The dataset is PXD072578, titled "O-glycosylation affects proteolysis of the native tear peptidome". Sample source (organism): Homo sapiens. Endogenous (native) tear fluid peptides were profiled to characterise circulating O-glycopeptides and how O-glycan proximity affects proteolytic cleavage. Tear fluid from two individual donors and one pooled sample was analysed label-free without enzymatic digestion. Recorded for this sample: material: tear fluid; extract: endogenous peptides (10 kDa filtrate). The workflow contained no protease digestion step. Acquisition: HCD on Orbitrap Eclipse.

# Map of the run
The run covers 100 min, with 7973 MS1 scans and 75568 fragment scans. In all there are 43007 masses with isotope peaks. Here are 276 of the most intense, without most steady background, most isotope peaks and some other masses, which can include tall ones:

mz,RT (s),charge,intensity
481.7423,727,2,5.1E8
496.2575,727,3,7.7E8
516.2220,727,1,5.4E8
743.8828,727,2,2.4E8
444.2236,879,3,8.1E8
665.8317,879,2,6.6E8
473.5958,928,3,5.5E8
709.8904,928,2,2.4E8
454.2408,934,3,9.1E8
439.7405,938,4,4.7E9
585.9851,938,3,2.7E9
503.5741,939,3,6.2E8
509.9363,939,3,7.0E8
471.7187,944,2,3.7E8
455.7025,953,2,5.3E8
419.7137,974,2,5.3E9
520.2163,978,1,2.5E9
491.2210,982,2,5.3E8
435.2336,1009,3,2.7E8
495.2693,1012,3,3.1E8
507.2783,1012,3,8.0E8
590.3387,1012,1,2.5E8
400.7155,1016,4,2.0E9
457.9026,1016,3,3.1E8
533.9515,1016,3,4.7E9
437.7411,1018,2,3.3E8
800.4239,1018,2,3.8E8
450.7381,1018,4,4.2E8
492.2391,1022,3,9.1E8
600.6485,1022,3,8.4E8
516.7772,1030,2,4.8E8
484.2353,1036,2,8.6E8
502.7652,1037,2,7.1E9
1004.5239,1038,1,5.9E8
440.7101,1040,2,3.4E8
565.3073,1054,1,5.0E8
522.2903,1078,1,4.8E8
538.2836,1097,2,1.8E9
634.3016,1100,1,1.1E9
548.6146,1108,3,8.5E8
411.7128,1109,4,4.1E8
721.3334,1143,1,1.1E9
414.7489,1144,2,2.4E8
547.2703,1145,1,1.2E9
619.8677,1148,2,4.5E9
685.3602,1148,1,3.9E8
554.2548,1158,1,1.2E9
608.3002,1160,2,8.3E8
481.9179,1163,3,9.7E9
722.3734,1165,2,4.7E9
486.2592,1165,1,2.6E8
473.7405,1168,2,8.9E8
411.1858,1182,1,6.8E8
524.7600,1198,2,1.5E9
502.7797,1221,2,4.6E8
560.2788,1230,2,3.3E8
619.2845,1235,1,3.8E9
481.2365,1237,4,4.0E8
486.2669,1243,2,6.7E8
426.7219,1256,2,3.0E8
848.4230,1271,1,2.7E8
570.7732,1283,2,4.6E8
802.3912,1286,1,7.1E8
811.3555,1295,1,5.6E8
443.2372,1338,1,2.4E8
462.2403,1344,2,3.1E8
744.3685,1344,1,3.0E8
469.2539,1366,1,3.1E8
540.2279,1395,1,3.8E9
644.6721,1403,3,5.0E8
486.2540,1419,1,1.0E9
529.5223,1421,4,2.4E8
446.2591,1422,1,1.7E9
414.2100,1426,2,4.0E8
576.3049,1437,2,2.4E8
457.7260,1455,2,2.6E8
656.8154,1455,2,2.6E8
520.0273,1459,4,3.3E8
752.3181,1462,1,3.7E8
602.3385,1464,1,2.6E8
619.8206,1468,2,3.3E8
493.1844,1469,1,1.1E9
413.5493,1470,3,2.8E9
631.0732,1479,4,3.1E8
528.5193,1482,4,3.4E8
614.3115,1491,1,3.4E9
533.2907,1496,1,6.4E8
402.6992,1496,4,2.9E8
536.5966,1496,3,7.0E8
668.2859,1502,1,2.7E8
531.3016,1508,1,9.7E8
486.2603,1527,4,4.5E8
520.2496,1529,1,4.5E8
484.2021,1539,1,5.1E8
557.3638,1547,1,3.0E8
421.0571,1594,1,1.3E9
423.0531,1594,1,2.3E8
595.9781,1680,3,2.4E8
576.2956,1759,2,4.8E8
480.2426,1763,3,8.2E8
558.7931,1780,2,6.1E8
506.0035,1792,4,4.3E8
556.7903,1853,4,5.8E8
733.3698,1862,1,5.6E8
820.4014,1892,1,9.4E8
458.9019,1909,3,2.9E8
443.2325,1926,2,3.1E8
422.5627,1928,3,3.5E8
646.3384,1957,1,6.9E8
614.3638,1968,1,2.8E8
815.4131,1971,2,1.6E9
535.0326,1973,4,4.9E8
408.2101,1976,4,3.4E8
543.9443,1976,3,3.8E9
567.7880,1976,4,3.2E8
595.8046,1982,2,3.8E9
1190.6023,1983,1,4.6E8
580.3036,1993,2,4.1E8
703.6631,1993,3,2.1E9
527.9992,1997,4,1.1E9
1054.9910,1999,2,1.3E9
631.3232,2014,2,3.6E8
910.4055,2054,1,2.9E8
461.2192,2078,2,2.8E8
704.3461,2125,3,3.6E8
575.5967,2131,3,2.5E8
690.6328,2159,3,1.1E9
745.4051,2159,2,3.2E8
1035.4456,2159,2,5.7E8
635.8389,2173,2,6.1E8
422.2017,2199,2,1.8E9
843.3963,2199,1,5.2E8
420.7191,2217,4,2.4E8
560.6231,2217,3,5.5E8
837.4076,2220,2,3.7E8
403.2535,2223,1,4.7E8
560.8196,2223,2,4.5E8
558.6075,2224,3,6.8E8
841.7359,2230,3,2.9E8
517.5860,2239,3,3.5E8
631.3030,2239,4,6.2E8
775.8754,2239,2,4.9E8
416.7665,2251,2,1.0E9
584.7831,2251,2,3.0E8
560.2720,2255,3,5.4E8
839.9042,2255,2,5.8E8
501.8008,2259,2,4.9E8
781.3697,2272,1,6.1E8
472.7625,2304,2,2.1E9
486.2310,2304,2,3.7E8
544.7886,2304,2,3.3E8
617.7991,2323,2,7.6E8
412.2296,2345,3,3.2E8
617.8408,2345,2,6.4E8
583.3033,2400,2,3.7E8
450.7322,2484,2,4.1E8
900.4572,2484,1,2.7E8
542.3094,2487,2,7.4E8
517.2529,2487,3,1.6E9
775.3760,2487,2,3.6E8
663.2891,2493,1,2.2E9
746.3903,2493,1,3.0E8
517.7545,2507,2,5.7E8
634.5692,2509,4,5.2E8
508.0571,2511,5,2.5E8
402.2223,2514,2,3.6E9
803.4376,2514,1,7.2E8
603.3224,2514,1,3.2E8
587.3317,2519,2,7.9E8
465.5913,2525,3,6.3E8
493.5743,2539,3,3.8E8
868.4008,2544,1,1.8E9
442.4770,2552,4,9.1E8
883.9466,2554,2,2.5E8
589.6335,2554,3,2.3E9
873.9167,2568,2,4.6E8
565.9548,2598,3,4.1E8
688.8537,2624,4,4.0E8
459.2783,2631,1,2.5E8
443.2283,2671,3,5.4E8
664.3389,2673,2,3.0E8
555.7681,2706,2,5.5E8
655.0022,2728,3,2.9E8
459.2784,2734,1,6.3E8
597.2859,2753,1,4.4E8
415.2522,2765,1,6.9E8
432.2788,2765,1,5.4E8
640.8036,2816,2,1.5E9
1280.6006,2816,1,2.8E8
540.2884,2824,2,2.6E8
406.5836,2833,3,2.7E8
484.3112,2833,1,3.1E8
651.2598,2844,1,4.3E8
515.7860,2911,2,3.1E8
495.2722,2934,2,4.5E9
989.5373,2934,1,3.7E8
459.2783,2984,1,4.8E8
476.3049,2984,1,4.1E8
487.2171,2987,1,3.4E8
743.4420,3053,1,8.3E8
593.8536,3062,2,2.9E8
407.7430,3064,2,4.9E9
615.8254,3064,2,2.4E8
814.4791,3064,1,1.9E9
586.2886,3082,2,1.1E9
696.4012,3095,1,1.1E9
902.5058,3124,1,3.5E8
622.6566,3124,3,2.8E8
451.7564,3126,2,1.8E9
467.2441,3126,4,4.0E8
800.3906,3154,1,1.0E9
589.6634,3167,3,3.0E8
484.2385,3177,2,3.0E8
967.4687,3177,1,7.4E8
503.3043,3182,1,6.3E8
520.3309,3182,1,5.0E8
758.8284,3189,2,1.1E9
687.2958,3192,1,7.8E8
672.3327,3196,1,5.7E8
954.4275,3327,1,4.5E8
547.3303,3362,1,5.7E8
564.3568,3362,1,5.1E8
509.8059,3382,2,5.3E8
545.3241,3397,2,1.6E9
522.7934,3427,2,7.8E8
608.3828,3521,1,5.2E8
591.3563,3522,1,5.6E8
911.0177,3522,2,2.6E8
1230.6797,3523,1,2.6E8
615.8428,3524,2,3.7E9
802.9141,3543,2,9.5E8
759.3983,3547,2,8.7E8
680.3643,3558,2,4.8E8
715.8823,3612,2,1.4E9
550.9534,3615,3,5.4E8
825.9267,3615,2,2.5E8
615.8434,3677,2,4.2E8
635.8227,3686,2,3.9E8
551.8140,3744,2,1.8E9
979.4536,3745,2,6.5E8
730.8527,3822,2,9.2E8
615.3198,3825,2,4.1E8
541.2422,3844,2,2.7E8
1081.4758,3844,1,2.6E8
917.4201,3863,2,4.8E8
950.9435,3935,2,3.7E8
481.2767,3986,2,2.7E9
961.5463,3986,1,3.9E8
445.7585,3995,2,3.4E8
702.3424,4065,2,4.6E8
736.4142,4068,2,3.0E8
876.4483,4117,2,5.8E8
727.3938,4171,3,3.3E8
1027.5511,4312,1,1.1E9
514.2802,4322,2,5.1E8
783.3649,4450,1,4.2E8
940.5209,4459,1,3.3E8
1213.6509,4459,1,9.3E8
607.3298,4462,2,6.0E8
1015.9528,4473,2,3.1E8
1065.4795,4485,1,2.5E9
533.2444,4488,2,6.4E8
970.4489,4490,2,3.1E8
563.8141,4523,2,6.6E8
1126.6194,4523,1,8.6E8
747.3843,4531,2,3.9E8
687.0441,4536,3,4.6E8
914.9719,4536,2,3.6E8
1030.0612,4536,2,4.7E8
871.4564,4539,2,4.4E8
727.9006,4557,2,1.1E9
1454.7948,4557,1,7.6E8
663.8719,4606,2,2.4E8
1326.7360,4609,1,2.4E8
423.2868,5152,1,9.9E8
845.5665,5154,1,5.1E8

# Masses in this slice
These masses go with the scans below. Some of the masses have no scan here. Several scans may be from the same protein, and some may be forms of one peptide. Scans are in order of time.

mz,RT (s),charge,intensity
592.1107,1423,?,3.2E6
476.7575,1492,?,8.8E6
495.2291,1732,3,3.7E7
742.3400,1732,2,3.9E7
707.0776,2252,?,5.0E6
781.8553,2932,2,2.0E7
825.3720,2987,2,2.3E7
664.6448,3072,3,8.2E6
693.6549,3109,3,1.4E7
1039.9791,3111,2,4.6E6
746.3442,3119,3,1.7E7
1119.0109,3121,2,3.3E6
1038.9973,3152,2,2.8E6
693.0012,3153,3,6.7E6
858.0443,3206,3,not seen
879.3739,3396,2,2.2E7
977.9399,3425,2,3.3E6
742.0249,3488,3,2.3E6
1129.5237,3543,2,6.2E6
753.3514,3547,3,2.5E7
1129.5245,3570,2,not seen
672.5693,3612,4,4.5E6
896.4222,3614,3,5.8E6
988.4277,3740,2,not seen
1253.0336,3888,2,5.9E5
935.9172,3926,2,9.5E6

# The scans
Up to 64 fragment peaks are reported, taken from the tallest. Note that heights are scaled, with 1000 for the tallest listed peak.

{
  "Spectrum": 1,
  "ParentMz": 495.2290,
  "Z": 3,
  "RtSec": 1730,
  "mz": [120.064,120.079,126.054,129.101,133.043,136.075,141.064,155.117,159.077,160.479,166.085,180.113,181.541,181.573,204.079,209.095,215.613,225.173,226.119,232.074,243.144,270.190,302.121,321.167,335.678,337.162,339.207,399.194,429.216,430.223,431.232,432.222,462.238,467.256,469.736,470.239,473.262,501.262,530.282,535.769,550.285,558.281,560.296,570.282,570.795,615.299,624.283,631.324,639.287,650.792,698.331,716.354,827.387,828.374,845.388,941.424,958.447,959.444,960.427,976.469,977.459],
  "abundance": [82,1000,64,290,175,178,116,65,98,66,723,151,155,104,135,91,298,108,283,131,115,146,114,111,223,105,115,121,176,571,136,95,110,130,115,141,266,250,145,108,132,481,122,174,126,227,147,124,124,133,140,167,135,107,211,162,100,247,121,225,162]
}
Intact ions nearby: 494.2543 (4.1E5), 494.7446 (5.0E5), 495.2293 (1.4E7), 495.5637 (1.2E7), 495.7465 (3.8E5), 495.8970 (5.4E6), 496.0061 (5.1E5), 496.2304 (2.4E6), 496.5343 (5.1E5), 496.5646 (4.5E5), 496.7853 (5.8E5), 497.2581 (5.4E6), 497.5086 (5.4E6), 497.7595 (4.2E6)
Candidate peptides:
  RLC(cam)AGTGENKC(cam)AF (98%)
What each peak is: 166.085 y1 +F, 639.287 y5, 270.190 b2 +RL, 430.223 b3 +C(cam), 215.613 b3(2+), 501.262 b4 +A, 558.281 b5 +G, 716.354 b7 +TG, 845.388 b8 +E, 959.444 b9 +N, 624.283 b11(2+) +KC(cam), 321.167 b6-18(2+), 698.331 b7-18, 827.387 b8-18, 828.374 b8-17, 941.424 b9-18, 650.792 b12-18(2+), 473.262 a4, 530.282 a5, 141.064 int GT-18, 159.077 int GT, 204.079 int C(cam)A-28, 232.074 int C(cam)A, 243.144 int NK, 120.079 Imm-F, 133.043 Imm-C(cam)

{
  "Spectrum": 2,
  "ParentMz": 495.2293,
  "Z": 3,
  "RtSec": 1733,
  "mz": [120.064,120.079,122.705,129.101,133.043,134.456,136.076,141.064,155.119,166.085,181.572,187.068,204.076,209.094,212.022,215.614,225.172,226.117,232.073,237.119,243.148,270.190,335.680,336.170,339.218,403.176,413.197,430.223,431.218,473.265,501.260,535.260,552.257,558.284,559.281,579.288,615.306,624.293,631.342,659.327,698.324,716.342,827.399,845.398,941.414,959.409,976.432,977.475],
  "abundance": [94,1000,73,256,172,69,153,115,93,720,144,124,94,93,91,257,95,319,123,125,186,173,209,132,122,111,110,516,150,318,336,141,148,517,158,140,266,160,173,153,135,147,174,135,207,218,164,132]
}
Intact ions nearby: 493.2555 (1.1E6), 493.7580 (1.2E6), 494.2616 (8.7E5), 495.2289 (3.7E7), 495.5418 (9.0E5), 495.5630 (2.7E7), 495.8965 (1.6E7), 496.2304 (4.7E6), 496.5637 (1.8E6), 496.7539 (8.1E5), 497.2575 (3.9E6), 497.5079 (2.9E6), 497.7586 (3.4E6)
The same precursor as scan 1 and at about the same time. The peaks in common include that scan's b3, b3(2+), b4, b5, b7, b8, b11(2+) and y1.
Candidate peptides:
  RLC(cam)AGTGENKC(cam)AF (99%)
What each peak is: 166.085 y1 +F, 237.119 y2 +A, 270.190 b2 +RL, 430.223 b3 +C(cam), 215.614 b3(2+), 501.260 b4 +A, 558.284 b5 +G, 659.327 b6 +T, 716.342 b7 +G, 845.398 b8 +E, 624.293 b11(2+) +NKC(cam), 413.197 b3-17, 827.399 b8-18, 941.414 b9-18, 535.260 b10-18(2+), 473.265 a4, 232.073 int C(cam)A, 403.176 int NKC(cam), 120.079 Imm-F, 133.043 Imm-C(cam)

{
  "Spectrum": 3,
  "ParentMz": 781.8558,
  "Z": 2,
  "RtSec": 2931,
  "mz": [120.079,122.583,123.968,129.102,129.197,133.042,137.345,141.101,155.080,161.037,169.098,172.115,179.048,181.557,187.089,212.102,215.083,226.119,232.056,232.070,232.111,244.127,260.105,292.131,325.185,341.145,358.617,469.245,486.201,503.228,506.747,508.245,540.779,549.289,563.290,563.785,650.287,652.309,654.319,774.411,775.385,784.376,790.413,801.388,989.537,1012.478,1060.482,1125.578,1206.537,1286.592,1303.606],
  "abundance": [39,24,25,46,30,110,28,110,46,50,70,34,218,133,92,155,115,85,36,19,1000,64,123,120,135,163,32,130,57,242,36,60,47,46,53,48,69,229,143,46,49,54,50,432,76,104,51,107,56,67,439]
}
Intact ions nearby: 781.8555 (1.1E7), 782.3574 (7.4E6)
Candidate peptides:
  C(cam)VPGADKGQFPNLC(cam) (90%)
What each peak is: 179.048 y1 +C(cam), 292.131 y2 +L, 503.228 y4 +PN, 650.287 y5 +F, 1206.537 y11, 1303.606 y12 +P, 652.309 y12(2+), 260.105 b2 +C(cam)V, 1060.482 b10, 161.037 y1-18, 486.201 y4-17, 1286.592 y12-17, 133.042 a1, 232.111 a2, 155.080 int PG, 212.102 int PN, 226.119 int PGA, 244.127 int DK, 325.185 int PNL, 341.145 int PGAD, 120.079 Imm-F

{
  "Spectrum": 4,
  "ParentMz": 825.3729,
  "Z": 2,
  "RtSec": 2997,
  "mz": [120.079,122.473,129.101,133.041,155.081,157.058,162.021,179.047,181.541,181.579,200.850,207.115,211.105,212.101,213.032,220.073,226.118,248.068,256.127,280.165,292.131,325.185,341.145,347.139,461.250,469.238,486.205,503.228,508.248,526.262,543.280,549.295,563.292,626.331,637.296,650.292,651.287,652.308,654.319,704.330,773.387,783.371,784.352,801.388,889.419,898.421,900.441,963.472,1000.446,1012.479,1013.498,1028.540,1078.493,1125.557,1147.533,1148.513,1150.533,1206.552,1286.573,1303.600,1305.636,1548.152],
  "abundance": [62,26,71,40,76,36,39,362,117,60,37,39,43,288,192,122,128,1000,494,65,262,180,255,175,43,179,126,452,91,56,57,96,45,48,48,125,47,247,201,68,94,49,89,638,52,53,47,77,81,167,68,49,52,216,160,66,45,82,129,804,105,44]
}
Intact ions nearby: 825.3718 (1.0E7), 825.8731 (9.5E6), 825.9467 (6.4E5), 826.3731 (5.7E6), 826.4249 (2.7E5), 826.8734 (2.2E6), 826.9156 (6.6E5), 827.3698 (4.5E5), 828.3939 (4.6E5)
Relative to scan 3, this peptide measures about 87.03 Da heavier. Shared peaks include that scan's y1, y2, y4, y5, y11, y12 and y12(2+). Moved by the same mass: scan 3's b2 to 347.139 (b3 here), b10 to 1147.533 (b11 here).
Candidate peptides:
  SC(cam)VPGADKGQFPNLC(cam) (99%)
What each peak is: 179.047 y1 +C(cam), 292.131 y2 +L, 503.228 y4 +PN, 650.292 y5 +F, 963.472 y8 +KGQ, 1078.493 y9 +D, 1206.552 y11 +GA, 1303.600 y12 +P, 652.308 y12(2+), 248.068 b2 +SC(cam), 347.139 b3 +V, 1000.446 b10, 1147.533 b11 +F, 486.205 y4-17, 1286.573 y12-17, 220.073 a2, 155.081 int PG, 212.101 int PN, 226.118 int PGA, 325.185 int PNL, 341.145 int PGAD, 461.250 int KGQF, 469.238 int PGADK, 526.262 int PGADKG, 120.079 Imm-F, 133.041 Imm-C(cam)

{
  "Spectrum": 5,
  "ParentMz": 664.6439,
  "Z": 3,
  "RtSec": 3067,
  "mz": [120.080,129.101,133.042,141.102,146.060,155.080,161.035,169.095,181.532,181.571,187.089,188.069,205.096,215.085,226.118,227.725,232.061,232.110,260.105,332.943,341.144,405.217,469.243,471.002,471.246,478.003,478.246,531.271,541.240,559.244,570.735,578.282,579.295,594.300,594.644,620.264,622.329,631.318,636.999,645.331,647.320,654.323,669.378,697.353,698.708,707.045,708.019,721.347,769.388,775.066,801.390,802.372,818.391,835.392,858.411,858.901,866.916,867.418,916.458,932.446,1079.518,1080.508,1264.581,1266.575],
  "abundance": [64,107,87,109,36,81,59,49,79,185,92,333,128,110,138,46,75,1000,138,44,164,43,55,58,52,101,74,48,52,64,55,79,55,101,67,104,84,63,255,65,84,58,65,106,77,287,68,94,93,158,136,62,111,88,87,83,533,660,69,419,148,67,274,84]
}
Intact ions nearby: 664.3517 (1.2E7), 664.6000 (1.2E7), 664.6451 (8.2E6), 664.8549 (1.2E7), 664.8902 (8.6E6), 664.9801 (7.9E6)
Compared with scan 3, the neutral mass is about 429.21 Da heavier. Shared peaks include scan 3's b2. Moved by the same mass, divided by the ion's charge: that scan's y2 to 721.347 (y5 here), y4 to 932.446 (y7 here), y5 to 1079.518 (y8 here), y12(2+) to 866.916 (y15(2+) here).
Candidate peptides:
  C(cam)VPGADKGQFPNLC(cam)RLC(cam) (99%)
What each peak is: 721.347 y5, 835.392 y6 +N, 932.446 y7 +P, 1079.518 y8 +F, 1264.581 y10 +GQ, 818.391 y14(2+), 866.916 y15(2+) +P, 578.282 y15(3+), 916.458 y16(2+) +V, 260.105 b2 +C(cam)V, 858.411 y15-17(2+), 133.042 a1, 232.110 a2, 226.118 int PGA, 341.144 int PGAD, 469.243 int PGADK, 120.080 Imm-F, 867.418 y15(2+) M+1

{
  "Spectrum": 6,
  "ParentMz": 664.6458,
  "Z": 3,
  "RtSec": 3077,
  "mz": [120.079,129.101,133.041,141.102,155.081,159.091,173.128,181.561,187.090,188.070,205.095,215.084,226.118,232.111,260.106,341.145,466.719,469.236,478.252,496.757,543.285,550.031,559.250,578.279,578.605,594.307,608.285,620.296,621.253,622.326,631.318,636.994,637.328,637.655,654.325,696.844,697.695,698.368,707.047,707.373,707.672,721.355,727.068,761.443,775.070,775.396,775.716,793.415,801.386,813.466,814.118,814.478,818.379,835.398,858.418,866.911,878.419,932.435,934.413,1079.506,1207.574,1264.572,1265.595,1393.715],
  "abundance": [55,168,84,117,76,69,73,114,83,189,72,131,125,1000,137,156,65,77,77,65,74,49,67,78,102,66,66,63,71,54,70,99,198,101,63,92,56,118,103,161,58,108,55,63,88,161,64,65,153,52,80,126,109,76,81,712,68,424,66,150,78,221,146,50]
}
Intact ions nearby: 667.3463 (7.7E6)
Same precursor as scan 5 and at about the same time. The peaks in common include scan 5's y5, y6, y7, y8, y10, y14(2+), y15(2+) and y15(3+).
Candidate peptides:
  C(cam)VPGADKGQFPNLC(cam)RLC(cam) (99%)
What each peak is: 721.355 y5, 835.398 y6 +N, 932.435 y7 +P, 466.719 y7(2+), 1079.506 y8 +F, 1207.574 y9 +Q, 1264.572 y10 +G, 696.844 y11(2+) +K, 818.379 y14(2+) +GAD, 866.911 y15(2+) +P, 578.279 y15(3+), 260.106 b2 +C(cam)V, 858.418 y15-17(2+), 133.041 a1, 232.111 a2, 155.081 int PG, 226.118 int PGA, 341.145 int PGAD, 469.236 int PGADK, 120.079 Imm-F

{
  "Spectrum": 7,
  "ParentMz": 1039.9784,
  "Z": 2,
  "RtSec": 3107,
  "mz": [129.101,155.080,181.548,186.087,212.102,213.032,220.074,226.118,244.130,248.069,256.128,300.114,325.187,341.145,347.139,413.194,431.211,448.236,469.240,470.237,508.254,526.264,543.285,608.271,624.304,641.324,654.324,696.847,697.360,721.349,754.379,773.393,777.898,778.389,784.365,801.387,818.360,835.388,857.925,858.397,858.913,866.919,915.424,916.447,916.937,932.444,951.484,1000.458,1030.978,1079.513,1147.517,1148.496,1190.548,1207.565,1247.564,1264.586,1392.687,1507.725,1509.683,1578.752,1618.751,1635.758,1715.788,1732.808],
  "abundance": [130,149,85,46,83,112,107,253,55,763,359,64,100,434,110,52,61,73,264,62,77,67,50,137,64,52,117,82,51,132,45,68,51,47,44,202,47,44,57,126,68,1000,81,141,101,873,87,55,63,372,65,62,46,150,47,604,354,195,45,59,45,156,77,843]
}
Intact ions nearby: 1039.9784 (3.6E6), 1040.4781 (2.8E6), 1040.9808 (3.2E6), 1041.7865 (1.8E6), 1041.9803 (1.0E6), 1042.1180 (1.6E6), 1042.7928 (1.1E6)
Relative to scan 6, the neutral mass is about 87.03 Da heavier. The peaks in common include scan 6's y5, y6, y7, y8, y9, y10, y11(2+) and y15(2+). Shifted by that mass: scan 6's b2 to 347.139 (b3 here).
Candidate peptides:
  SC(cam)VPGADKGQFPNLC(cam)RLC(cam) (99%)
What each peak is: 448.236 y3 +RLC(cam), 608.271 y4 +C(cam), 721.349 y5 +L, 835.388 y6 +N, 932.444 y7 +P, 1079.513 y8 +F, 1207.565 y9 +Q, 1264.586 y10 +G, 1392.687 y11 +K, 696.847 y11(2+), 1507.725 y12 +D, 1578.752 y13 +A, 1635.758 y14 +G, 1732.808 y15 +P, 866.919 y15(2+), 916.447 y16(2+) +V, 248.069 b2 +SC(cam), 347.139 b3 +V, 1000.458 b10, 1147.517 b11 +F, 431.211 y3-17, 818.360 y6-17, 915.424 y7-17, 1190.548 y9-17, 1247.564 y10-17, 1618.751 y14-17, 1715.788 y15-17, 857.925 y15-18(2+), 858.397 y15-17(2+), 220.074 a2, 1030.978 precursor-18(2+), 155.080 int PG, 186.087 int GQ, 212.102 int PN, 226.118 int PGA, 244.130 int DK, 325.187 int PNL, 341.145 int PGAD, 469.240 int PGADK, 526.264 int PGADKG

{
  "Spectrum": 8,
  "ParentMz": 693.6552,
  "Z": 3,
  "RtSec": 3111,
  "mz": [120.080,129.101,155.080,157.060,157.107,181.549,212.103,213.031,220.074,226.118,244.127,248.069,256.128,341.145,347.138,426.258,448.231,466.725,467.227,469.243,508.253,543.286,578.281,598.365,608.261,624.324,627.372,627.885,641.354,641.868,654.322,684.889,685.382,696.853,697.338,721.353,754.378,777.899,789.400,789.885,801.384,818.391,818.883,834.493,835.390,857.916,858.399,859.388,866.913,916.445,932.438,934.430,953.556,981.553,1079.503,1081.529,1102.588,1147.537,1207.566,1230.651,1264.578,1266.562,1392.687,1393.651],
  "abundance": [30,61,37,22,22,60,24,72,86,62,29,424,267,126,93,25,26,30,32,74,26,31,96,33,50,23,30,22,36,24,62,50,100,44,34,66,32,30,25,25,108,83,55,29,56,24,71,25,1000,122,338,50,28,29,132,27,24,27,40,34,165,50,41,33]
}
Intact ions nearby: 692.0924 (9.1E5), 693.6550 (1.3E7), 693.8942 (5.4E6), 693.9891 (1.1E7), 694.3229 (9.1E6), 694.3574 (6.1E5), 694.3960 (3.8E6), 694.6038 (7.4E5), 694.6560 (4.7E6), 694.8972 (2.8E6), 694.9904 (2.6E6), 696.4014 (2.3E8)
Same neutral mass as scan 7, at another charge and at about the same time. Recurring here: scan 7's y7, y8, y9, y10, y11, y11(2+), y15(2+) and y16(2+).
Candidate peptides:
  SC(cam)VPGADKGQFPNLC(cam)RLC(cam) (99%)
What each peak is: 448.231 y3 +RLC(cam), 608.261 y4 +C(cam), 721.353 y5 +L, 835.390 y6 +N, 932.438 y7 +P, 466.725 y7(2+), 1079.503 y8 +F, 1207.566 y9 +Q, 1264.578 y10 +G, 1392.687 y11 +K, 696.853 y11(2+), 789.885 y13(2+) +AD, 818.391 y14(2+) +G, 866.913 y15(2+) +P, 578.281 y15(3+), 916.445 y16(2+) +V, 248.069 b2 +SC(cam), 347.138 b3 +V, 1147.537 b11, 857.916 y15-18(2+), 858.399 y15-17(2+), 220.074 a2, 155.080 int PG, 212.103 int PN, 226.118 int PGA, 244.127 int DK, 341.145 int PGAD, 469.243 int PGADK, 120.080 Imm-F, 467.227 y7(2+) M+1

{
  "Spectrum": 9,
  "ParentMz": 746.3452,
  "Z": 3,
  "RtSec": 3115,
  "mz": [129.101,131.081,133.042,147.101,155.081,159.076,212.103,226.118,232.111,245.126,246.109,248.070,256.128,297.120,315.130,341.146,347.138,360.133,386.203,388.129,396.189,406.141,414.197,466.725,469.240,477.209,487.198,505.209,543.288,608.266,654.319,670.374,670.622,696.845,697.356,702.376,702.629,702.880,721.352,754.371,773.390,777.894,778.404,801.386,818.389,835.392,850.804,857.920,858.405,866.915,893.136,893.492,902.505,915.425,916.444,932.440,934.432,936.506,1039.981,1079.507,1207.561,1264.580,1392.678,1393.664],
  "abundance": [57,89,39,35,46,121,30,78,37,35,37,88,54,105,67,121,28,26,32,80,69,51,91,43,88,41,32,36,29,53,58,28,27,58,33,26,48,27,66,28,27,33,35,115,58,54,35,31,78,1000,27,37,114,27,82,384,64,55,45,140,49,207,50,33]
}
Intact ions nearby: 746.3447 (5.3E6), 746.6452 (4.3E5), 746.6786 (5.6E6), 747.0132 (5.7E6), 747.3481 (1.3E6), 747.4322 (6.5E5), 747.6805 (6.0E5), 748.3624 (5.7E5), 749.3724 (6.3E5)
Compared with scan 8, the neutral mass is about 158.07 Da heavier. Recurring here: that scan's y8, y9, y10, y11, y11(2+), y14(2+), y15(2+) and y16(2+). Moved by the same mass: that scan's b2 to 406.141 (b4 here), b3 to 505.209 (b5 here).
Candidate peptides:
  SASC(cam)VPGADKGQFPNLC(cam)RLC(cam) (99%)
What each peak is: 608.266 y4, 721.352 y5 +L, 835.392 y6 +N, 932.440 y7 +P, 466.725 y7(2+), 1079.507 y8 +F, 1207.561 y9 +Q, 1264.580 y10 +G, 1392.678 y11 +K, 696.845 y11(2+), 754.371 y12(2+) +D, 818.389 y14(2+) +GA, 866.915 y15(2+) +P, 916.444 y16(2+) +V, 1039.981 y18(2+) +SC(cam), 159.076 b2 +SA, 246.109 b3 +S, 406.141 b4 +C(cam), 505.209 b5 +V, 915.425 y7-17, 857.920 y15-18(2+), 858.405 y15-17(2+), 388.129 b4-18, 487.198 b5-18, 131.081 a2, 477.209 a5, 155.081 int PG, 212.103 int PN, 226.118 int PGA, 248.070 int SC(cam), 341.146 int PGAD, 347.138 int SC(cam)V, 469.240 int PGADK, 133.042 Imm-C(cam)

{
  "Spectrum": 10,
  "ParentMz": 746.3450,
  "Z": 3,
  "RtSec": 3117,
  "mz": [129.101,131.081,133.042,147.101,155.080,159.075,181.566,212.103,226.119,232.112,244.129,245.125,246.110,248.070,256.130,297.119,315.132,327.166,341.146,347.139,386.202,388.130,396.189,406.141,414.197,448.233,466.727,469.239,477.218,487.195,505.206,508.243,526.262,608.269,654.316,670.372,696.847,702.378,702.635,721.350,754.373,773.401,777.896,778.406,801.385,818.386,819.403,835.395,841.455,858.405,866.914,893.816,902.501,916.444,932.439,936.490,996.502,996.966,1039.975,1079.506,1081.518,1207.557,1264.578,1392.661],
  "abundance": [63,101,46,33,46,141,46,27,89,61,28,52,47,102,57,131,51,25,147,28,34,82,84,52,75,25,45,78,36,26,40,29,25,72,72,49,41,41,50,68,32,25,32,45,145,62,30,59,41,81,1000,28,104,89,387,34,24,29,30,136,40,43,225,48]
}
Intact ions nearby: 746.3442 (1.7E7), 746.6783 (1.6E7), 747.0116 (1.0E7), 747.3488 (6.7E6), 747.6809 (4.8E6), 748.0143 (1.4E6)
The same precursor as scan 9 and at about the same time. The peaks in common include that scan's y10, y11, y11(2+), y12(2+), y14(2+), y15(2+), y16(2+) and y18(2+).
Candidate peptides:
  SASC(cam)VPGADKGQFPNLC(cam)RLC(cam) (99%)
What each peak is: 448.233 y3 +RLC(cam), 608.269 y4 +C(cam), 721.350 y5 +L, 835.395 y6 +N, 932.439 y7 +P, 466.727 y7(2+), 1079.506 y8 +F, 1207.557 y9 +Q, 1264.578 y10 +G, 1392.661 y11 +K, 696.847 y11(2+), 754.373 y12(2+) +D, 818.386 y14(2+) +GA, 866.914 y15(2+) +P, 916.444 y16(2+) +V, 1039.975 y18(2+) +SC(cam), 159.075 b2 +SA, 246.110 b3 +S, 406.141 b4 +C(cam), 505.206 b5 +V, 858.405 y15-17(2+), 388.130 b4-18, 487.195 b5-18, 131.081 a2, 155.080 int PG, 212.103 int PN, 226.119 int PGA, 244.129 int DK, 248.070 int SC(cam), 341.146 int PGAD, 347.139 int SC(cam)V, 469.239 int PGADK, 526.262 int PGADKG, 133.042 Imm-C(cam)

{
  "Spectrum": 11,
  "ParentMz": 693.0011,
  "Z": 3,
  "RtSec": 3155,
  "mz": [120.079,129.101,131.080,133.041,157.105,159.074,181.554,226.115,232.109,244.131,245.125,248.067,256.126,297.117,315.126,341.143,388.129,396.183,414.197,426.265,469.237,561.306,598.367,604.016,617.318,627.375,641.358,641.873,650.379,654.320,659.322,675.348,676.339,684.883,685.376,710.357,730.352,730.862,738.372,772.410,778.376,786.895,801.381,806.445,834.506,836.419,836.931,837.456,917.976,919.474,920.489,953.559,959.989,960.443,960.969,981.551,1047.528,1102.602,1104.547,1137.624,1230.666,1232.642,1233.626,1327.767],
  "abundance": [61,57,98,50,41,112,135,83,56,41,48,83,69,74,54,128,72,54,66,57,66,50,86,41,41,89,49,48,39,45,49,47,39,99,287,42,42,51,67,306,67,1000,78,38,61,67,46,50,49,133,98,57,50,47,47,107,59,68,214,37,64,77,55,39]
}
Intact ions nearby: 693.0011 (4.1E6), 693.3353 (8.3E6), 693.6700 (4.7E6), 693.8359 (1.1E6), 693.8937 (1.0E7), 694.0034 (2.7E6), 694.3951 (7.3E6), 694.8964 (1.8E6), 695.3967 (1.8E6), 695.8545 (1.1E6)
Compared with scan 10, this peptide measures about 160.03 Da lighter. Shared peaks include scan 10's b2. Moved by the same mass: that scan's y5 to 561.306 (y4 here), y6 to 675.348 (y5 here), y7 to 772.410 (y6 here), y8 to 919.474 (y7 here), y9 to 1047.528 (y8 here).
Candidate peptides:
  SASC(cam)VPGADKGQFPNLC(cam)RL (99%)
What each peak is: 561.306 y4, 675.348 y5 +N, 772.410 y6 +P, 919.474 y7 +F, 1047.528 y8 +Q, 1104.547 y9 +G, 1232.642 y10 +K, 738.372 y13(2+) +GAD, 786.895 y14(2+) +P, 836.419 y15(2+) +V, 159.074 b2 +SA, 778.376 y14-17(2+), 388.129 b4-18, 131.080 a2, 226.115 int PGA, 245.125 int FP, 248.067 int SC(cam), 341.143 int PGAD, 469.237 int PGADK, 120.079 Imm-F, 133.041 Imm-C(cam)

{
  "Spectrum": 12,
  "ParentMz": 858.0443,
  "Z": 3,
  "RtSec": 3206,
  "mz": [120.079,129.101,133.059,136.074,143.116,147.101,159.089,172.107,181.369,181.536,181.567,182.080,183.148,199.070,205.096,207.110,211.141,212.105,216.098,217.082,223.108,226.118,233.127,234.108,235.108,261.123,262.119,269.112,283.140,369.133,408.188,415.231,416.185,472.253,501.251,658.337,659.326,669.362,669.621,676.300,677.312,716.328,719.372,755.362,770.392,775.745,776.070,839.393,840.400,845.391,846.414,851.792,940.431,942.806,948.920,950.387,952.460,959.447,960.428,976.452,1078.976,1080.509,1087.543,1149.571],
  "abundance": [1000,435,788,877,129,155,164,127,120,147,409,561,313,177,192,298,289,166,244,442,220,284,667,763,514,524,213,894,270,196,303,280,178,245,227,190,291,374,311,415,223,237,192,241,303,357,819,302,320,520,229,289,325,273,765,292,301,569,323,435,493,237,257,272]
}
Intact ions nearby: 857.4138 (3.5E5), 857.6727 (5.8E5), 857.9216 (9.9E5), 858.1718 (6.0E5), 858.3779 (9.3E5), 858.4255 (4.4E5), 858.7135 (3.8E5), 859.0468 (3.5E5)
Relative to scan 2, this peptide measures about 1088.44 Da heavier. The peaks in common include that scan's b4, b6 and b8.
Candidate peptides:
  RLC(cam)AGTGENKC(cam)AFSSQEPYFSY (90%)
What each peak is: 182.080 y1 +Y, 269.112 y2 +S, 416.185 y3 +F, 676.300 y5 +PY, 501.251 b4, 659.326 b6 +GT, 845.391 b8 +GE, 959.447 b9 +N, 1087.543 b10 +K, 948.920 b17(2+), 1078.976 b19(2+) +PY, 216.098 int GTG, 408.188 int PYF, 120.079 Imm-F, 136.074 Imm-Y

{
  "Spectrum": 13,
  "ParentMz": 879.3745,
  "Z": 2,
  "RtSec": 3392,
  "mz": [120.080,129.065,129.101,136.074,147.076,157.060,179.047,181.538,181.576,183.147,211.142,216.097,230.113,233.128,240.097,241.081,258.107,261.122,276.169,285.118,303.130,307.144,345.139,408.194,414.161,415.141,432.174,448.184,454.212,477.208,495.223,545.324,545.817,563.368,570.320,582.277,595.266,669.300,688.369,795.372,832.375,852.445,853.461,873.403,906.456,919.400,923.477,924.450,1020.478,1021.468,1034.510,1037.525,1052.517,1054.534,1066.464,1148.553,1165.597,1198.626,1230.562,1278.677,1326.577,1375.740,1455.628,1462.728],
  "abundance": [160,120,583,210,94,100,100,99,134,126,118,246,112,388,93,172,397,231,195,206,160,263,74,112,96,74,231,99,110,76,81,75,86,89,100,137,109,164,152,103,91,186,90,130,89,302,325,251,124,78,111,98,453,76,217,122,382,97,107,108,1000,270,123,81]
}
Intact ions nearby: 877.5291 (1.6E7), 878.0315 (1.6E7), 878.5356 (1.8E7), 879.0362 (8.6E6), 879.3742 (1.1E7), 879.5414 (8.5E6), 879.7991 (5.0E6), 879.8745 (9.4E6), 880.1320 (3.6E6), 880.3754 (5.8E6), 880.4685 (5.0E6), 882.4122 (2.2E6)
Candidate peptides:
  SSQEPYFSYSGAFKC(cam) (99%)
What each peak is: 179.047 y1 +C(cam), 307.144 y2 +K, 454.212 y3 +F, 582.277 y5 +GA, 669.300 y6 +S, 832.375 y7 +Y, 919.400 y8 +S, 1066.464 y9 +F, 1326.577 y11 +PY, 1455.628 y12 +E, 303.130 b3 +SSQ, 432.174 b4 +E, 157.060 b2-18, 285.118 b3-18, 414.161 b4-18, 415.141 b4-17, 147.076 a2, 216.097 int SGA, 345.139 int SQE, 408.194 int PYF, 495.223 int PYFS, 120.080 Imm-F, 136.074 Imm-Y
Probably co-isolated: AGITNLKKC(cam)STSPLLEAC(cam)EFLRK, charge 3, m/z 879.46; its peaks: 129.065 b2, 563.368 y4, 852.445 y6, 923.477 y7, 1052.517 y8, 1165.597 y9, 1375.740 y11

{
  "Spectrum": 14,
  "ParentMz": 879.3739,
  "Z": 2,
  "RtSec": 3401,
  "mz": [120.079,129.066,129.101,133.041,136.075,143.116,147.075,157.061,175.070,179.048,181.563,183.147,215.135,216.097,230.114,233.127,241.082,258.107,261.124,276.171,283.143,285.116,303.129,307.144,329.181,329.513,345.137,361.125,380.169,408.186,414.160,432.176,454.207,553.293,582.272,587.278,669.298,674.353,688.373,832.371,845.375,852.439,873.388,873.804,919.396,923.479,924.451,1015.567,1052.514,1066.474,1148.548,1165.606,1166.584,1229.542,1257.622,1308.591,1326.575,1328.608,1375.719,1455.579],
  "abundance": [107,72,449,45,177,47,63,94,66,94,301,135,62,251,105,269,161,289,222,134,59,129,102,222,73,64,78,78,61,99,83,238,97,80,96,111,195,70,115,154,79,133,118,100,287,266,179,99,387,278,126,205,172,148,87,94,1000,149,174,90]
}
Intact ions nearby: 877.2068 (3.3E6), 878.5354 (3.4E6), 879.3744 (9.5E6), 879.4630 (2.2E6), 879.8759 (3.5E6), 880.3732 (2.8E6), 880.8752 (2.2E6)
Same precursor as scan 13 and at about the same time. Recurring here: that scan's y2, y3, y5, y6, y7, y8, y9 and y11.
Candidate peptides:
  SSQEPYFSYSGAFKC(cam) (99%)
What each peak is: 179.048 y1 +C(cam), 307.144 y2 +K, 454.207 y3 +F, 582.272 y5 +GA, 669.298 y6 +S, 832.371 y7 +Y, 919.396 y8 +S, 1066.474 y9 +F, 1229.542 y10 +Y, 1326.575 y11 +P, 175.070 b2 +SS, 303.129 b3 +Q, 432.176 b4 +E, 1308.591 y11-18, 157.061 b2-18, 285.116 b3-18, 414.160 b4-18, 147.075 a2, 216.097 int SGA, 345.137 int SQE, 120.079 Imm-F, 136.075 Imm-Y
Probably co-isolated: AGITNLKKC(cam)STSPLLEAC(cam)EFLRK, charge 3, m/z 879.47; its peaks: 129.066 b2, 852.439 y6, 923.479 y7, 1052.514 y8, 1165.606 y9

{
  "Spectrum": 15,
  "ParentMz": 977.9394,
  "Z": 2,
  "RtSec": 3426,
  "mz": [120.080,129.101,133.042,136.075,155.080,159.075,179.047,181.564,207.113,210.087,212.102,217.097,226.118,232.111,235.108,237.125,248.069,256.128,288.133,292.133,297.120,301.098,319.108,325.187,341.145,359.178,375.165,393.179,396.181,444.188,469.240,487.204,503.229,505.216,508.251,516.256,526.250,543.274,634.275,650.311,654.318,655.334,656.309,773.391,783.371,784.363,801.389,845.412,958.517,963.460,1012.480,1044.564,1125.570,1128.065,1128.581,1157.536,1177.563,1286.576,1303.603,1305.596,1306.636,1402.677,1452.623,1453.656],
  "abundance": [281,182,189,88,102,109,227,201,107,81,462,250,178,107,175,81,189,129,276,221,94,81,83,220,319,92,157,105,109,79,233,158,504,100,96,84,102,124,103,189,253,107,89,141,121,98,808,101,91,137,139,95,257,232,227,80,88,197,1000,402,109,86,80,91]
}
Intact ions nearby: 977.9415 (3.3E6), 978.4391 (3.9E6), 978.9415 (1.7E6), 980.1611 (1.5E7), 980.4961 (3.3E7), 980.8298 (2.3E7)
Against scan 4, this peptide measures about 305.13 Da heavier. Recurring here: scan 4's y1, y2, y4, y8 and y12. Shifted by that mass: scan 4's b10 to 1305.596 (b13 here).
Candidate peptides:
  FSASC(cam)VPGADKGQFPNLC(cam) (99%)
What each peak is: 179.047 y1 +C(cam), 292.133 y2 +L, 503.229 y4 +PN, 963.460 y8, 1303.603 y12, 1402.677 y13 +V, 235.108 b2 +FS, 393.179 b4 +AS, 1305.596 b13, 1286.576 y12-17, 217.097 b2-18, 288.133 b3-18, 375.165 b4-18, 634.275 b6-18, 207.113 a2, 226.118 int PGA, 301.098 int ASC(cam)-18, 319.108 int ASC(cam), 325.187 int PNL, 341.145 int PGAD, 444.188 int SC(cam)VP, 469.240 int PGADK, 120.080 Imm-F, 133.042 Imm-C(cam)

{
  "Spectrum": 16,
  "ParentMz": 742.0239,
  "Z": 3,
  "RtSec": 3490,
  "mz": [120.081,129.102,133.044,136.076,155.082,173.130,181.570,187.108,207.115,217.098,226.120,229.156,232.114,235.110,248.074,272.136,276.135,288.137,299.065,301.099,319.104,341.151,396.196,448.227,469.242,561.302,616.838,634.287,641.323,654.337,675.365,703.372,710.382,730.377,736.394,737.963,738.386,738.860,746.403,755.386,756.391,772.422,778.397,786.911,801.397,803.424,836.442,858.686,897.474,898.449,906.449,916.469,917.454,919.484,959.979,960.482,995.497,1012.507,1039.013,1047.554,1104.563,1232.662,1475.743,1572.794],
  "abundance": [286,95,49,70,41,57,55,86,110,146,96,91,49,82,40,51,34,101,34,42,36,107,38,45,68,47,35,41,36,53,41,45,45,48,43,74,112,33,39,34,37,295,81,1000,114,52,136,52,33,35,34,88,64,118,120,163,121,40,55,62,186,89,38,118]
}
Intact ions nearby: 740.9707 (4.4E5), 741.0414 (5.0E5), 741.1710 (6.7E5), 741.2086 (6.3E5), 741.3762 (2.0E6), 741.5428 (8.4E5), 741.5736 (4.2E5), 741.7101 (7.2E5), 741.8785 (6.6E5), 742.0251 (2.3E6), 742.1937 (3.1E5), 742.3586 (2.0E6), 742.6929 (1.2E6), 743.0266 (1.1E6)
Against scan 11, the neutral mass is about 147.07 Da heavier. Recurring here: scan 11's y6, y7, y9, y10, y13(2+) and y14(2+).
Candidate peptides:
  FSASC(cam)VPGADKGQFPNLC(cam)RL (99%)
What each peak is: 675.365 y5, 772.422 y6 +P, 919.484 y7 +F, 1047.554 y8 +Q, 1104.563 y9 +G, 1232.662 y10 +K, 616.838 y10(2+), 1475.743 y13 +GAD, 738.386 y13(2+), 1572.794 y14 +P, 786.911 y14(2+), 836.442 y15(2+) +V, 916.469 y16(2+) +C(cam), 959.979 y17(2+) +S, 995.497 y18(2+) +A, 1039.013 y19(2+) +S, 235.110 b2 +FS, 755.386 y6-17, 778.397 y14-17(2+), 217.098 b2-18, 288.137 b3-18, 207.115 a2, 155.082 int PG, 226.120 int PGA, 248.074 int SC(cam), 276.135 int QF, 341.151 int PGAD, 469.242 int PGADK, 641.323 int PNLC(cam)R, 120.081 Imm-F, 133.044 Imm-C(cam), 960.482 y17(2+) M+1

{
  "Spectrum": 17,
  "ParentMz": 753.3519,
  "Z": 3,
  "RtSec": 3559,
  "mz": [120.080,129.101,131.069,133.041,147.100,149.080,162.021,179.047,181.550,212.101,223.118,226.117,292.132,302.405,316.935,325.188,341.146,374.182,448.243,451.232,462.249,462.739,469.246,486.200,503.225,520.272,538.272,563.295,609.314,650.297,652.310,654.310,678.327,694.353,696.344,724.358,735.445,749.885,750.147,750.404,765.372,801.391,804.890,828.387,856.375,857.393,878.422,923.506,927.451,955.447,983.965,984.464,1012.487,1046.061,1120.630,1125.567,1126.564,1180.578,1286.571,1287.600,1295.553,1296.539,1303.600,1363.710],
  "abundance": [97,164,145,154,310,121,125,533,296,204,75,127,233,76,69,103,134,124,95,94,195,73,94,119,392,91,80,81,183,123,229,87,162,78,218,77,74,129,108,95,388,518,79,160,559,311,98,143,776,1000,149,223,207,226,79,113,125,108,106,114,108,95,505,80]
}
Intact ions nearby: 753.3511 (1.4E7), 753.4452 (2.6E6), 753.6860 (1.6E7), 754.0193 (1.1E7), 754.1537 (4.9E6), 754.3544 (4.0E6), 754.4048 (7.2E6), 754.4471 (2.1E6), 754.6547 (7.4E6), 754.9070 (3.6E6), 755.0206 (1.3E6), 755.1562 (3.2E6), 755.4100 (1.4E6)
Against scan 15, the neutral mass is about 303.17 Da heavier. The peaks in common include scan 15's y1, y2, y4 and y12. Moved by the same mass: scan 15's b2 to 538.272 (b4 here), b4 to 696.344 (b6 here).
Candidate peptides:
  RFFSASC(cam)VPGADKGQFPNLC(cam) (99%)
What each peak is: 179.047 y1 +C(cam), 292.132 y2 +L, 503.225 y4 +PN, 650.297 y5 +F, 1303.600 y12, 652.310 y12(2+), 538.272 b4, 609.314 b5 +A, 696.344 b6 +S, 856.375 b7 +C(cam), 955.447 b8 +V, 804.890 b15(2+), 878.422 b16(2+) +F, 983.965 b18(2+) +PN, 486.200 y4-17, 1286.571 y12-17, 520.272 b4-18, 678.327 b6-18, 828.387 a7, 927.451 a8, 212.101 int PN, 226.117 int PGA, 325.188 int PNL, 341.146 int PGAD, 120.080 Imm-F, 133.041 Imm-C(cam), 984.464 b18(2+) M+1

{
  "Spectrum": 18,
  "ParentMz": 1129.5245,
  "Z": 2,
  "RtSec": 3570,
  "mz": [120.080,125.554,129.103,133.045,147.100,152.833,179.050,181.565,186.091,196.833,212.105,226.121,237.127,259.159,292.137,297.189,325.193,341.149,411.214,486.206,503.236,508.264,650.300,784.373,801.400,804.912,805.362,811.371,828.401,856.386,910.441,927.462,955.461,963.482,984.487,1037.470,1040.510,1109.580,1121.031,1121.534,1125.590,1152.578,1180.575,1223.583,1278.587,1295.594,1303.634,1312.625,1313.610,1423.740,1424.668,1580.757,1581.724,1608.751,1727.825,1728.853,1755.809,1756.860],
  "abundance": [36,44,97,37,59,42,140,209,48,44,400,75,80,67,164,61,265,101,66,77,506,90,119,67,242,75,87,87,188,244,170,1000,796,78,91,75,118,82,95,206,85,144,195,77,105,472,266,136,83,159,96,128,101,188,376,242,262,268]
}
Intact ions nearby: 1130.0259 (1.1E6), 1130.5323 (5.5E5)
Same neutral mass as scan 17, at another charge and at about the same time. Recurring here: that scan's b7, b8, y1, y2, y4 and y5.
Candidate peptides:
  RFFSASC(cam)VPGADKGQFPNLC(cam) (90%)
What each peak is: 179.050 y1 +C(cam), 292.137 y2 +L, 503.236 y4 +PN, 650.300 y5 +F, 963.482 y8 +KGQ, 1303.634 y12, 856.386 b7, 955.461 b8 +V, 1180.575 b11 +PGA, 1295.594 b12 +D, 1608.751 b15 +KGQ, 1755.809 b16 +F, 1040.510 b19(2+) +PNL, 486.206 y4-17, 1278.587 b12-17, 927.462 a8, 1152.578 a11, 1121.031 precursor-17(2+), 226.121 int PGA, 325.193 int PNL, 341.149 int PGAD, 120.080 Imm-F, 133.045 Imm-C(cam), 1121.534 precursor-17(2+) M+1

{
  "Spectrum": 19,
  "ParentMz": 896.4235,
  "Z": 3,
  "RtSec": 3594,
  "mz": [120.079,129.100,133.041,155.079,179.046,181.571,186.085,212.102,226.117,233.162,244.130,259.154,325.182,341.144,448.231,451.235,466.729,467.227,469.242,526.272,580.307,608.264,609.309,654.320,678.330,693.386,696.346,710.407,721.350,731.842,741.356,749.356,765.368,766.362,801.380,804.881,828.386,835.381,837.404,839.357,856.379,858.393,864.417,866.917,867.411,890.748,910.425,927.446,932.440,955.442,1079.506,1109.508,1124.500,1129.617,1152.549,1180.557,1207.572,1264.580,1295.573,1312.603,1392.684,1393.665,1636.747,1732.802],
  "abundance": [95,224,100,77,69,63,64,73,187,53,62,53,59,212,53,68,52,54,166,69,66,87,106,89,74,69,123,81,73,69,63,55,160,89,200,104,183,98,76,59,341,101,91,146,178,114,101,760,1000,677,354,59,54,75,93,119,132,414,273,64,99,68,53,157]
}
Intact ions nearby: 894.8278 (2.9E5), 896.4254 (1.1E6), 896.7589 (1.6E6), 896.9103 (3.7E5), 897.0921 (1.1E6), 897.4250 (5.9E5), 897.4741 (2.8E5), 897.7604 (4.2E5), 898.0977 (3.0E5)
Against scan 18, this peptide measures about 429.21 Da heavier. Recurring here: that scan's b7, b8, b11, b12 and y1. Shifted by that mass: scan 18's y2 to 721.350 (y5 here), y4 to 932.440 (y7 here), y5 to 1079.506 (y8 here), y8 to 1392.684 (y11 here).
Candidate peptides:
  RFFSASC(cam)VPGADKGQFPNLC(cam)RLC(cam) (99%)
What each peak is: 179.046 y1 +C(cam), 448.231 y3 +RL, 608.264 y4 +C(cam), 721.350 y5 +L, 835.381 y6 +N, 932.440 y7 +P, 466.729 y7(2+), 1079.506 y8 +F, 1207.572 y9 +Q, 1264.580 y10 +G, 1392.684 y11 +K, 1732.802 y15, 866.917 y15(2+), 609.309 b5, 696.346 b6 +S, 856.379 b7 +C(cam), 955.442 b8 +V, 1109.508 b10 +PG, 1180.557 b11 +A, 1295.573 b12 +D, 804.881 b15(2+) +KGQ, 858.393 y15-17(2+), 678.330 b6-18, 839.357 b7-17, 731.842 b14-18(2+), 927.446 a8, 890.748 precursor-17(3+), 155.079 int PG, 186.085 int GQ, 212.102 int PN, 226.117 int PGA, 244.130 int DK, 341.144 int PGAD, 469.242 int PGADK, 120.079 Imm-F, 133.041 Imm-C(cam), 467.227 y7(2+) M+1, 867.411 y15(2+) M+1

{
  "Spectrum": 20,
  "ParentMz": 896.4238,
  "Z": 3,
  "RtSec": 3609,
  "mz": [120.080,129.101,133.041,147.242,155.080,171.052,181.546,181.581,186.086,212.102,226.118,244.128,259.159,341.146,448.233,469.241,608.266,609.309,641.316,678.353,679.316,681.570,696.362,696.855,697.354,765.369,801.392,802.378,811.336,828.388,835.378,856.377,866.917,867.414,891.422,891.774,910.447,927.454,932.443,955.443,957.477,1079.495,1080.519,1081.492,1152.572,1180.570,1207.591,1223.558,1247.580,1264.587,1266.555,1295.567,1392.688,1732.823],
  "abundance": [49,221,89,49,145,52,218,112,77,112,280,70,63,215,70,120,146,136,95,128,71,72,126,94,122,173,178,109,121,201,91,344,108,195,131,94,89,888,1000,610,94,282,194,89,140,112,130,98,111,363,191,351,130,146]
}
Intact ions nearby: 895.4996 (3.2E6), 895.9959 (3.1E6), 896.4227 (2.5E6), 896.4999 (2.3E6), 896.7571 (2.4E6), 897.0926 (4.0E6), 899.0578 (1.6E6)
Same precursor as scan 19 and at about the same time. The peaks in common include scan 19's y6, y7, y8, y9, y10, y11, y15 and y15(2+).
Candidate peptides:
  RFFSASC(cam)VPGADKGQFPNLC(cam)RLC(cam) (99%)
What each peak is: 448.233 y3 +RLC(cam), 608.266 y4 +C(cam), 835.378 y6 +NL, 932.443 y7 +P, 1079.495 y8 +F, 1207.591 y9 +Q, 1264.587 y10 +G, 1392.688 y11 +K, 696.855 y11(2+), 1732.823 y15, 866.917 y15(2+), 609.309 b5, 856.377 b7 +SC(cam), 955.443 b8 +V, 1180.570 b11 +PGA, 1295.567 b12 +D, 1247.580 y10-17, 679.316 b6-17, 927.454 a8, 155.080 int PG, 186.086 int GQ, 212.102 int PN, 226.118 int PGA, 244.128 int DK, 341.146 int PGAD, 469.241 int PGADK, 641.316 int PNLC(cam)R, 120.080 Imm-F, 133.041 Imm-C(cam), 697.354 y11(2+) M+1, 867.414 y15(2+) M+1

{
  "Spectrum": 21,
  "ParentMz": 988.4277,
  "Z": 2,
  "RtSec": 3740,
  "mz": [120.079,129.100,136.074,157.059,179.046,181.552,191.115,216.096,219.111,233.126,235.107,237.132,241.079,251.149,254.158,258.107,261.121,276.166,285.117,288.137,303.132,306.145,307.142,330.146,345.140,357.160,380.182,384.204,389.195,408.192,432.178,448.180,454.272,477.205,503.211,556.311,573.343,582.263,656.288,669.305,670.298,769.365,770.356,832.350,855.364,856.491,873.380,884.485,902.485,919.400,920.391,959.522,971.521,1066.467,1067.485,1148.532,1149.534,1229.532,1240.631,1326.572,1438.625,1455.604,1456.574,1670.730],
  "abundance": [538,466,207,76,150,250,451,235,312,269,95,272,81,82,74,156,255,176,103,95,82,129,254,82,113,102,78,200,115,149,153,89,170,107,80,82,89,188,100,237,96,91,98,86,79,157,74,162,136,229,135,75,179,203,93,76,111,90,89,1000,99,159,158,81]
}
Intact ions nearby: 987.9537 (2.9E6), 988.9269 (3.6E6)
Against scan 13, the neutral mass is about 218.11 Da heavier. Shared peaks include that scan's y1, y2, y5, y6, y8, y9, y11 and y12.
Candidate peptides:
  AFSSQEPYFSYSGAFKC(cam) (99%)
What each peak is: 179.046 y1 +C(cam), 307.142 y2 +K, 582.263 y5 +GAF, 669.305 y6 +S, 832.350 y7 +Y, 919.400 y8 +S, 1066.467 y9 +F, 1229.532 y10 +Y, 1326.572 y11 +P, 1455.604 y12 +E, 1670.730 y14 +SQ, 219.111 b2 +AF, 306.145 b3 +S, 1438.625 y12-17, 288.137 b3-18, 191.115 a2, 216.096 int SQ, 233.126 int PY-28, 235.107 int FS, 258.107 int QE, 261.121 int PY, 345.140 int SQE, 408.192 int PYF, 120.079 Imm-F, 136.074 Imm-Y

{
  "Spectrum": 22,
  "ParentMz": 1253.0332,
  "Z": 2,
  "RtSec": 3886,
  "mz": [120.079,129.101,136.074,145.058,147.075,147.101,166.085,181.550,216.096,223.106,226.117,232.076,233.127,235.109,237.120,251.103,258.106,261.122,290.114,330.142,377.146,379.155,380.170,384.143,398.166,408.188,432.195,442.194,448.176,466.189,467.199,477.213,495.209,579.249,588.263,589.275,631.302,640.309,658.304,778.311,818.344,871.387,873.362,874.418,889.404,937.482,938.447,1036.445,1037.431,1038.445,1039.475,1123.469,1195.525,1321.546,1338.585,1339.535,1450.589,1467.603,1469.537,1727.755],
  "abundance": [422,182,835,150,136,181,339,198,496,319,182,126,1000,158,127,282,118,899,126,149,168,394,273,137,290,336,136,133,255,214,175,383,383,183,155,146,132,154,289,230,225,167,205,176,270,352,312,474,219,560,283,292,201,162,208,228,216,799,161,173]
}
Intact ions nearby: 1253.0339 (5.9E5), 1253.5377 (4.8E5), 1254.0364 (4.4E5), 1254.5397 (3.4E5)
Candidate peptides:
  AGTGENKC(cam)AFSSQEPYFSYSGAF (90%)
What each peak is: 166.085 y1 +F, 237.120 y2 +A, 1038.445 y9, 658.304 b7, 818.344 b8 +C(cam), 1036.445 b10 +AF, 1123.469 b11 +S, 1338.585 b13 +SQ, 1467.603 b14 +E, 1727.755 b16 +PY, 398.166 b5-18, 640.309 b7-18, 871.387 b9-18, 1321.546 b13-17, 1450.589 b14-17, 216.096 int GTG, 379.155 int YSGA, 408.188 int PYF, 120.079 Imm-F, 136.074 Imm-Y

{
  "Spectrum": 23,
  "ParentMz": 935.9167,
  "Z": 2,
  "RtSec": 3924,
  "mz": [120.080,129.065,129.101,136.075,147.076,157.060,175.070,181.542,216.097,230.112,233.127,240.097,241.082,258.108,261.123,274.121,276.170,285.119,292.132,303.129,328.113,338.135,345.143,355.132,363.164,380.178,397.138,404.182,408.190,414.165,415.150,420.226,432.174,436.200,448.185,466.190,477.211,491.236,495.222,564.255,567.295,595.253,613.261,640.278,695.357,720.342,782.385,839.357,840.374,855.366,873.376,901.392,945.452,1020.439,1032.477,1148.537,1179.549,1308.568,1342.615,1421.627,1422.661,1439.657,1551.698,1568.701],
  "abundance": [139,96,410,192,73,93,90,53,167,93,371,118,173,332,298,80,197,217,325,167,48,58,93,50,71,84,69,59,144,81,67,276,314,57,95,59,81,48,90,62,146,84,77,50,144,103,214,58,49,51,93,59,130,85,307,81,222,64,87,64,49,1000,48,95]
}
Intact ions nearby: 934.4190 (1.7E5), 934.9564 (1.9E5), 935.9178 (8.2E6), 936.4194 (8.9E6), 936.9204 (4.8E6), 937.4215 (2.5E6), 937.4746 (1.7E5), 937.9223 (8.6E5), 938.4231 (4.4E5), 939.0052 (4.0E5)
Against scan 13, the neutral mass is about 113.08 Da heavier. Recurring here: that scan's b3 and b4. Moved by the same mass: that scan's y1 to 292.132 (y2 here), y2 to 420.226 (y3 here), y3 to 567.295 (y4 here), y5 to 695.357 (y6 here), y6 to 782.385 (y7 here).
Candidate peptides:
  SSQEPYFSYSGAFKC(cam)L (99%)
What each peak is: 292.132 y2 +C(cam)L, 420.226 y3 +K, 567.295 y4 +F, 695.357 y6 +GA, 782.385 y7 +S, 945.452 y8 +Y, 1032.477 y9 +S, 1179.549 y10 +F, 1342.615 y11 +Y, 1439.657 y12 +P, 720.342 y12(2+), 1568.701 y13 +E, 175.070 b2 +SS, 303.129 b3 +Q, 432.174 b4 +E, 839.357 b7 +PYF, 274.121 y2-18, 1422.661 y12-17, 1551.698 y13-17, 840.374 y14-17(2+), 157.060 b2-18, 285.119 b3-18, 414.165 b4-18, 415.150 b4-17, 147.076 a2, 129.065 int GA, 216.097 int SQ, 230.112 int QE-28, 233.127 int PY-28, 240.097 int QE-18, 258.108 int QE, 261.123 int PY, 276.170 int FK, 338.135 int SYS, 345.143 int SQE, 363.164 int SGAF, 408.190 int PYF, 436.200 int FKC(cam), 495.222 int PYFS, 120.080 Imm-F, 136.075 Imm-Y

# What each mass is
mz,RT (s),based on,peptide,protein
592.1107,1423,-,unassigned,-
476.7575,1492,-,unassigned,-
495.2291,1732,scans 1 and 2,RLC(cam)AGTGENKC(cam)AF,LTF
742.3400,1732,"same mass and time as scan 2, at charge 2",RLC(cam)AGTGENKC(cam)AF,LTF
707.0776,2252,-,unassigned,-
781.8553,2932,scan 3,C(cam)VPGADKGQFPNLC(cam),LTF
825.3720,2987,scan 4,SC(cam)VPGADKGQFPNLC(cam),LTF
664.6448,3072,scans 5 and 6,C(cam)VPGADKGQFPNLC(cam)RLC(cam),LTF
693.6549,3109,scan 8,SC(cam)VPGADKGQFPNLC(cam)RLC(cam),LTF
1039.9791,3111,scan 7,SC(cam)VPGADKGQFPNLC(cam)RLC(cam),LTF
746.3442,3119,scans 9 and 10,SASC(cam)VPGADKGQFPNLC(cam)RLC(cam),LTF
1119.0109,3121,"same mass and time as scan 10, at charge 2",SASC(cam)VPGADKGQFPNLC(cam)RLC(cam),LTF
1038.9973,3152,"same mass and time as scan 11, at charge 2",SASC(cam)VPGADKGQFPNLC(cam)RL,LTF
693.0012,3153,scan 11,SASC(cam)VPGADKGQFPNLC(cam)RL,LTF
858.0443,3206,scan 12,RLC(cam)AGTGENKC(cam)AFSSQEPYFSY,LTF
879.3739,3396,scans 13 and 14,SSQEPYFSYSGAFKC(cam),LTF
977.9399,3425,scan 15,FSASC(cam)VPGADKGQFPNLC(cam),LTF
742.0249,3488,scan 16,FSASC(cam)VPGADKGQFPNLC(cam)RL,LTF
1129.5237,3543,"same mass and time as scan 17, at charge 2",RFFSASC(cam)VPGADKGQFPNLC(cam),LTF
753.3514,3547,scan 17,RFFSASC(cam)VPGADKGQFPNLC(cam),LTF
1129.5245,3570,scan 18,RFFSASC(cam)VPGADKGQFPNLC(cam),LTF
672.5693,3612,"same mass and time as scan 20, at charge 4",RFFSASC(cam)VPGADKGQFPNLC(cam)RLC(cam),LTF
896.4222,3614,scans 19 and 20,RFFSASC(cam)VPGADKGQFPNLC(cam)RLC(cam),LTF
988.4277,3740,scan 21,AFSSQEPYFSYSGAFKC(cam),LTF
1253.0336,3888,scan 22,AGTGENKC(cam)AFSSQEPYFSYSGAF,LTF
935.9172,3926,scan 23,SSQEPYFSYSGAFKC(cam)L,LTF

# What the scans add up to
- Scans 1, 2, 3, 4, 5, 6, 7, 8, 9, 10, 11, 12, 13, 14, 15, 16, 17, 18, 19, 20, 21, 22 and 23: 16 peptides of Lactotransferrin (LTF, P02788). These scans cover residues 170-218 of its 710 residues.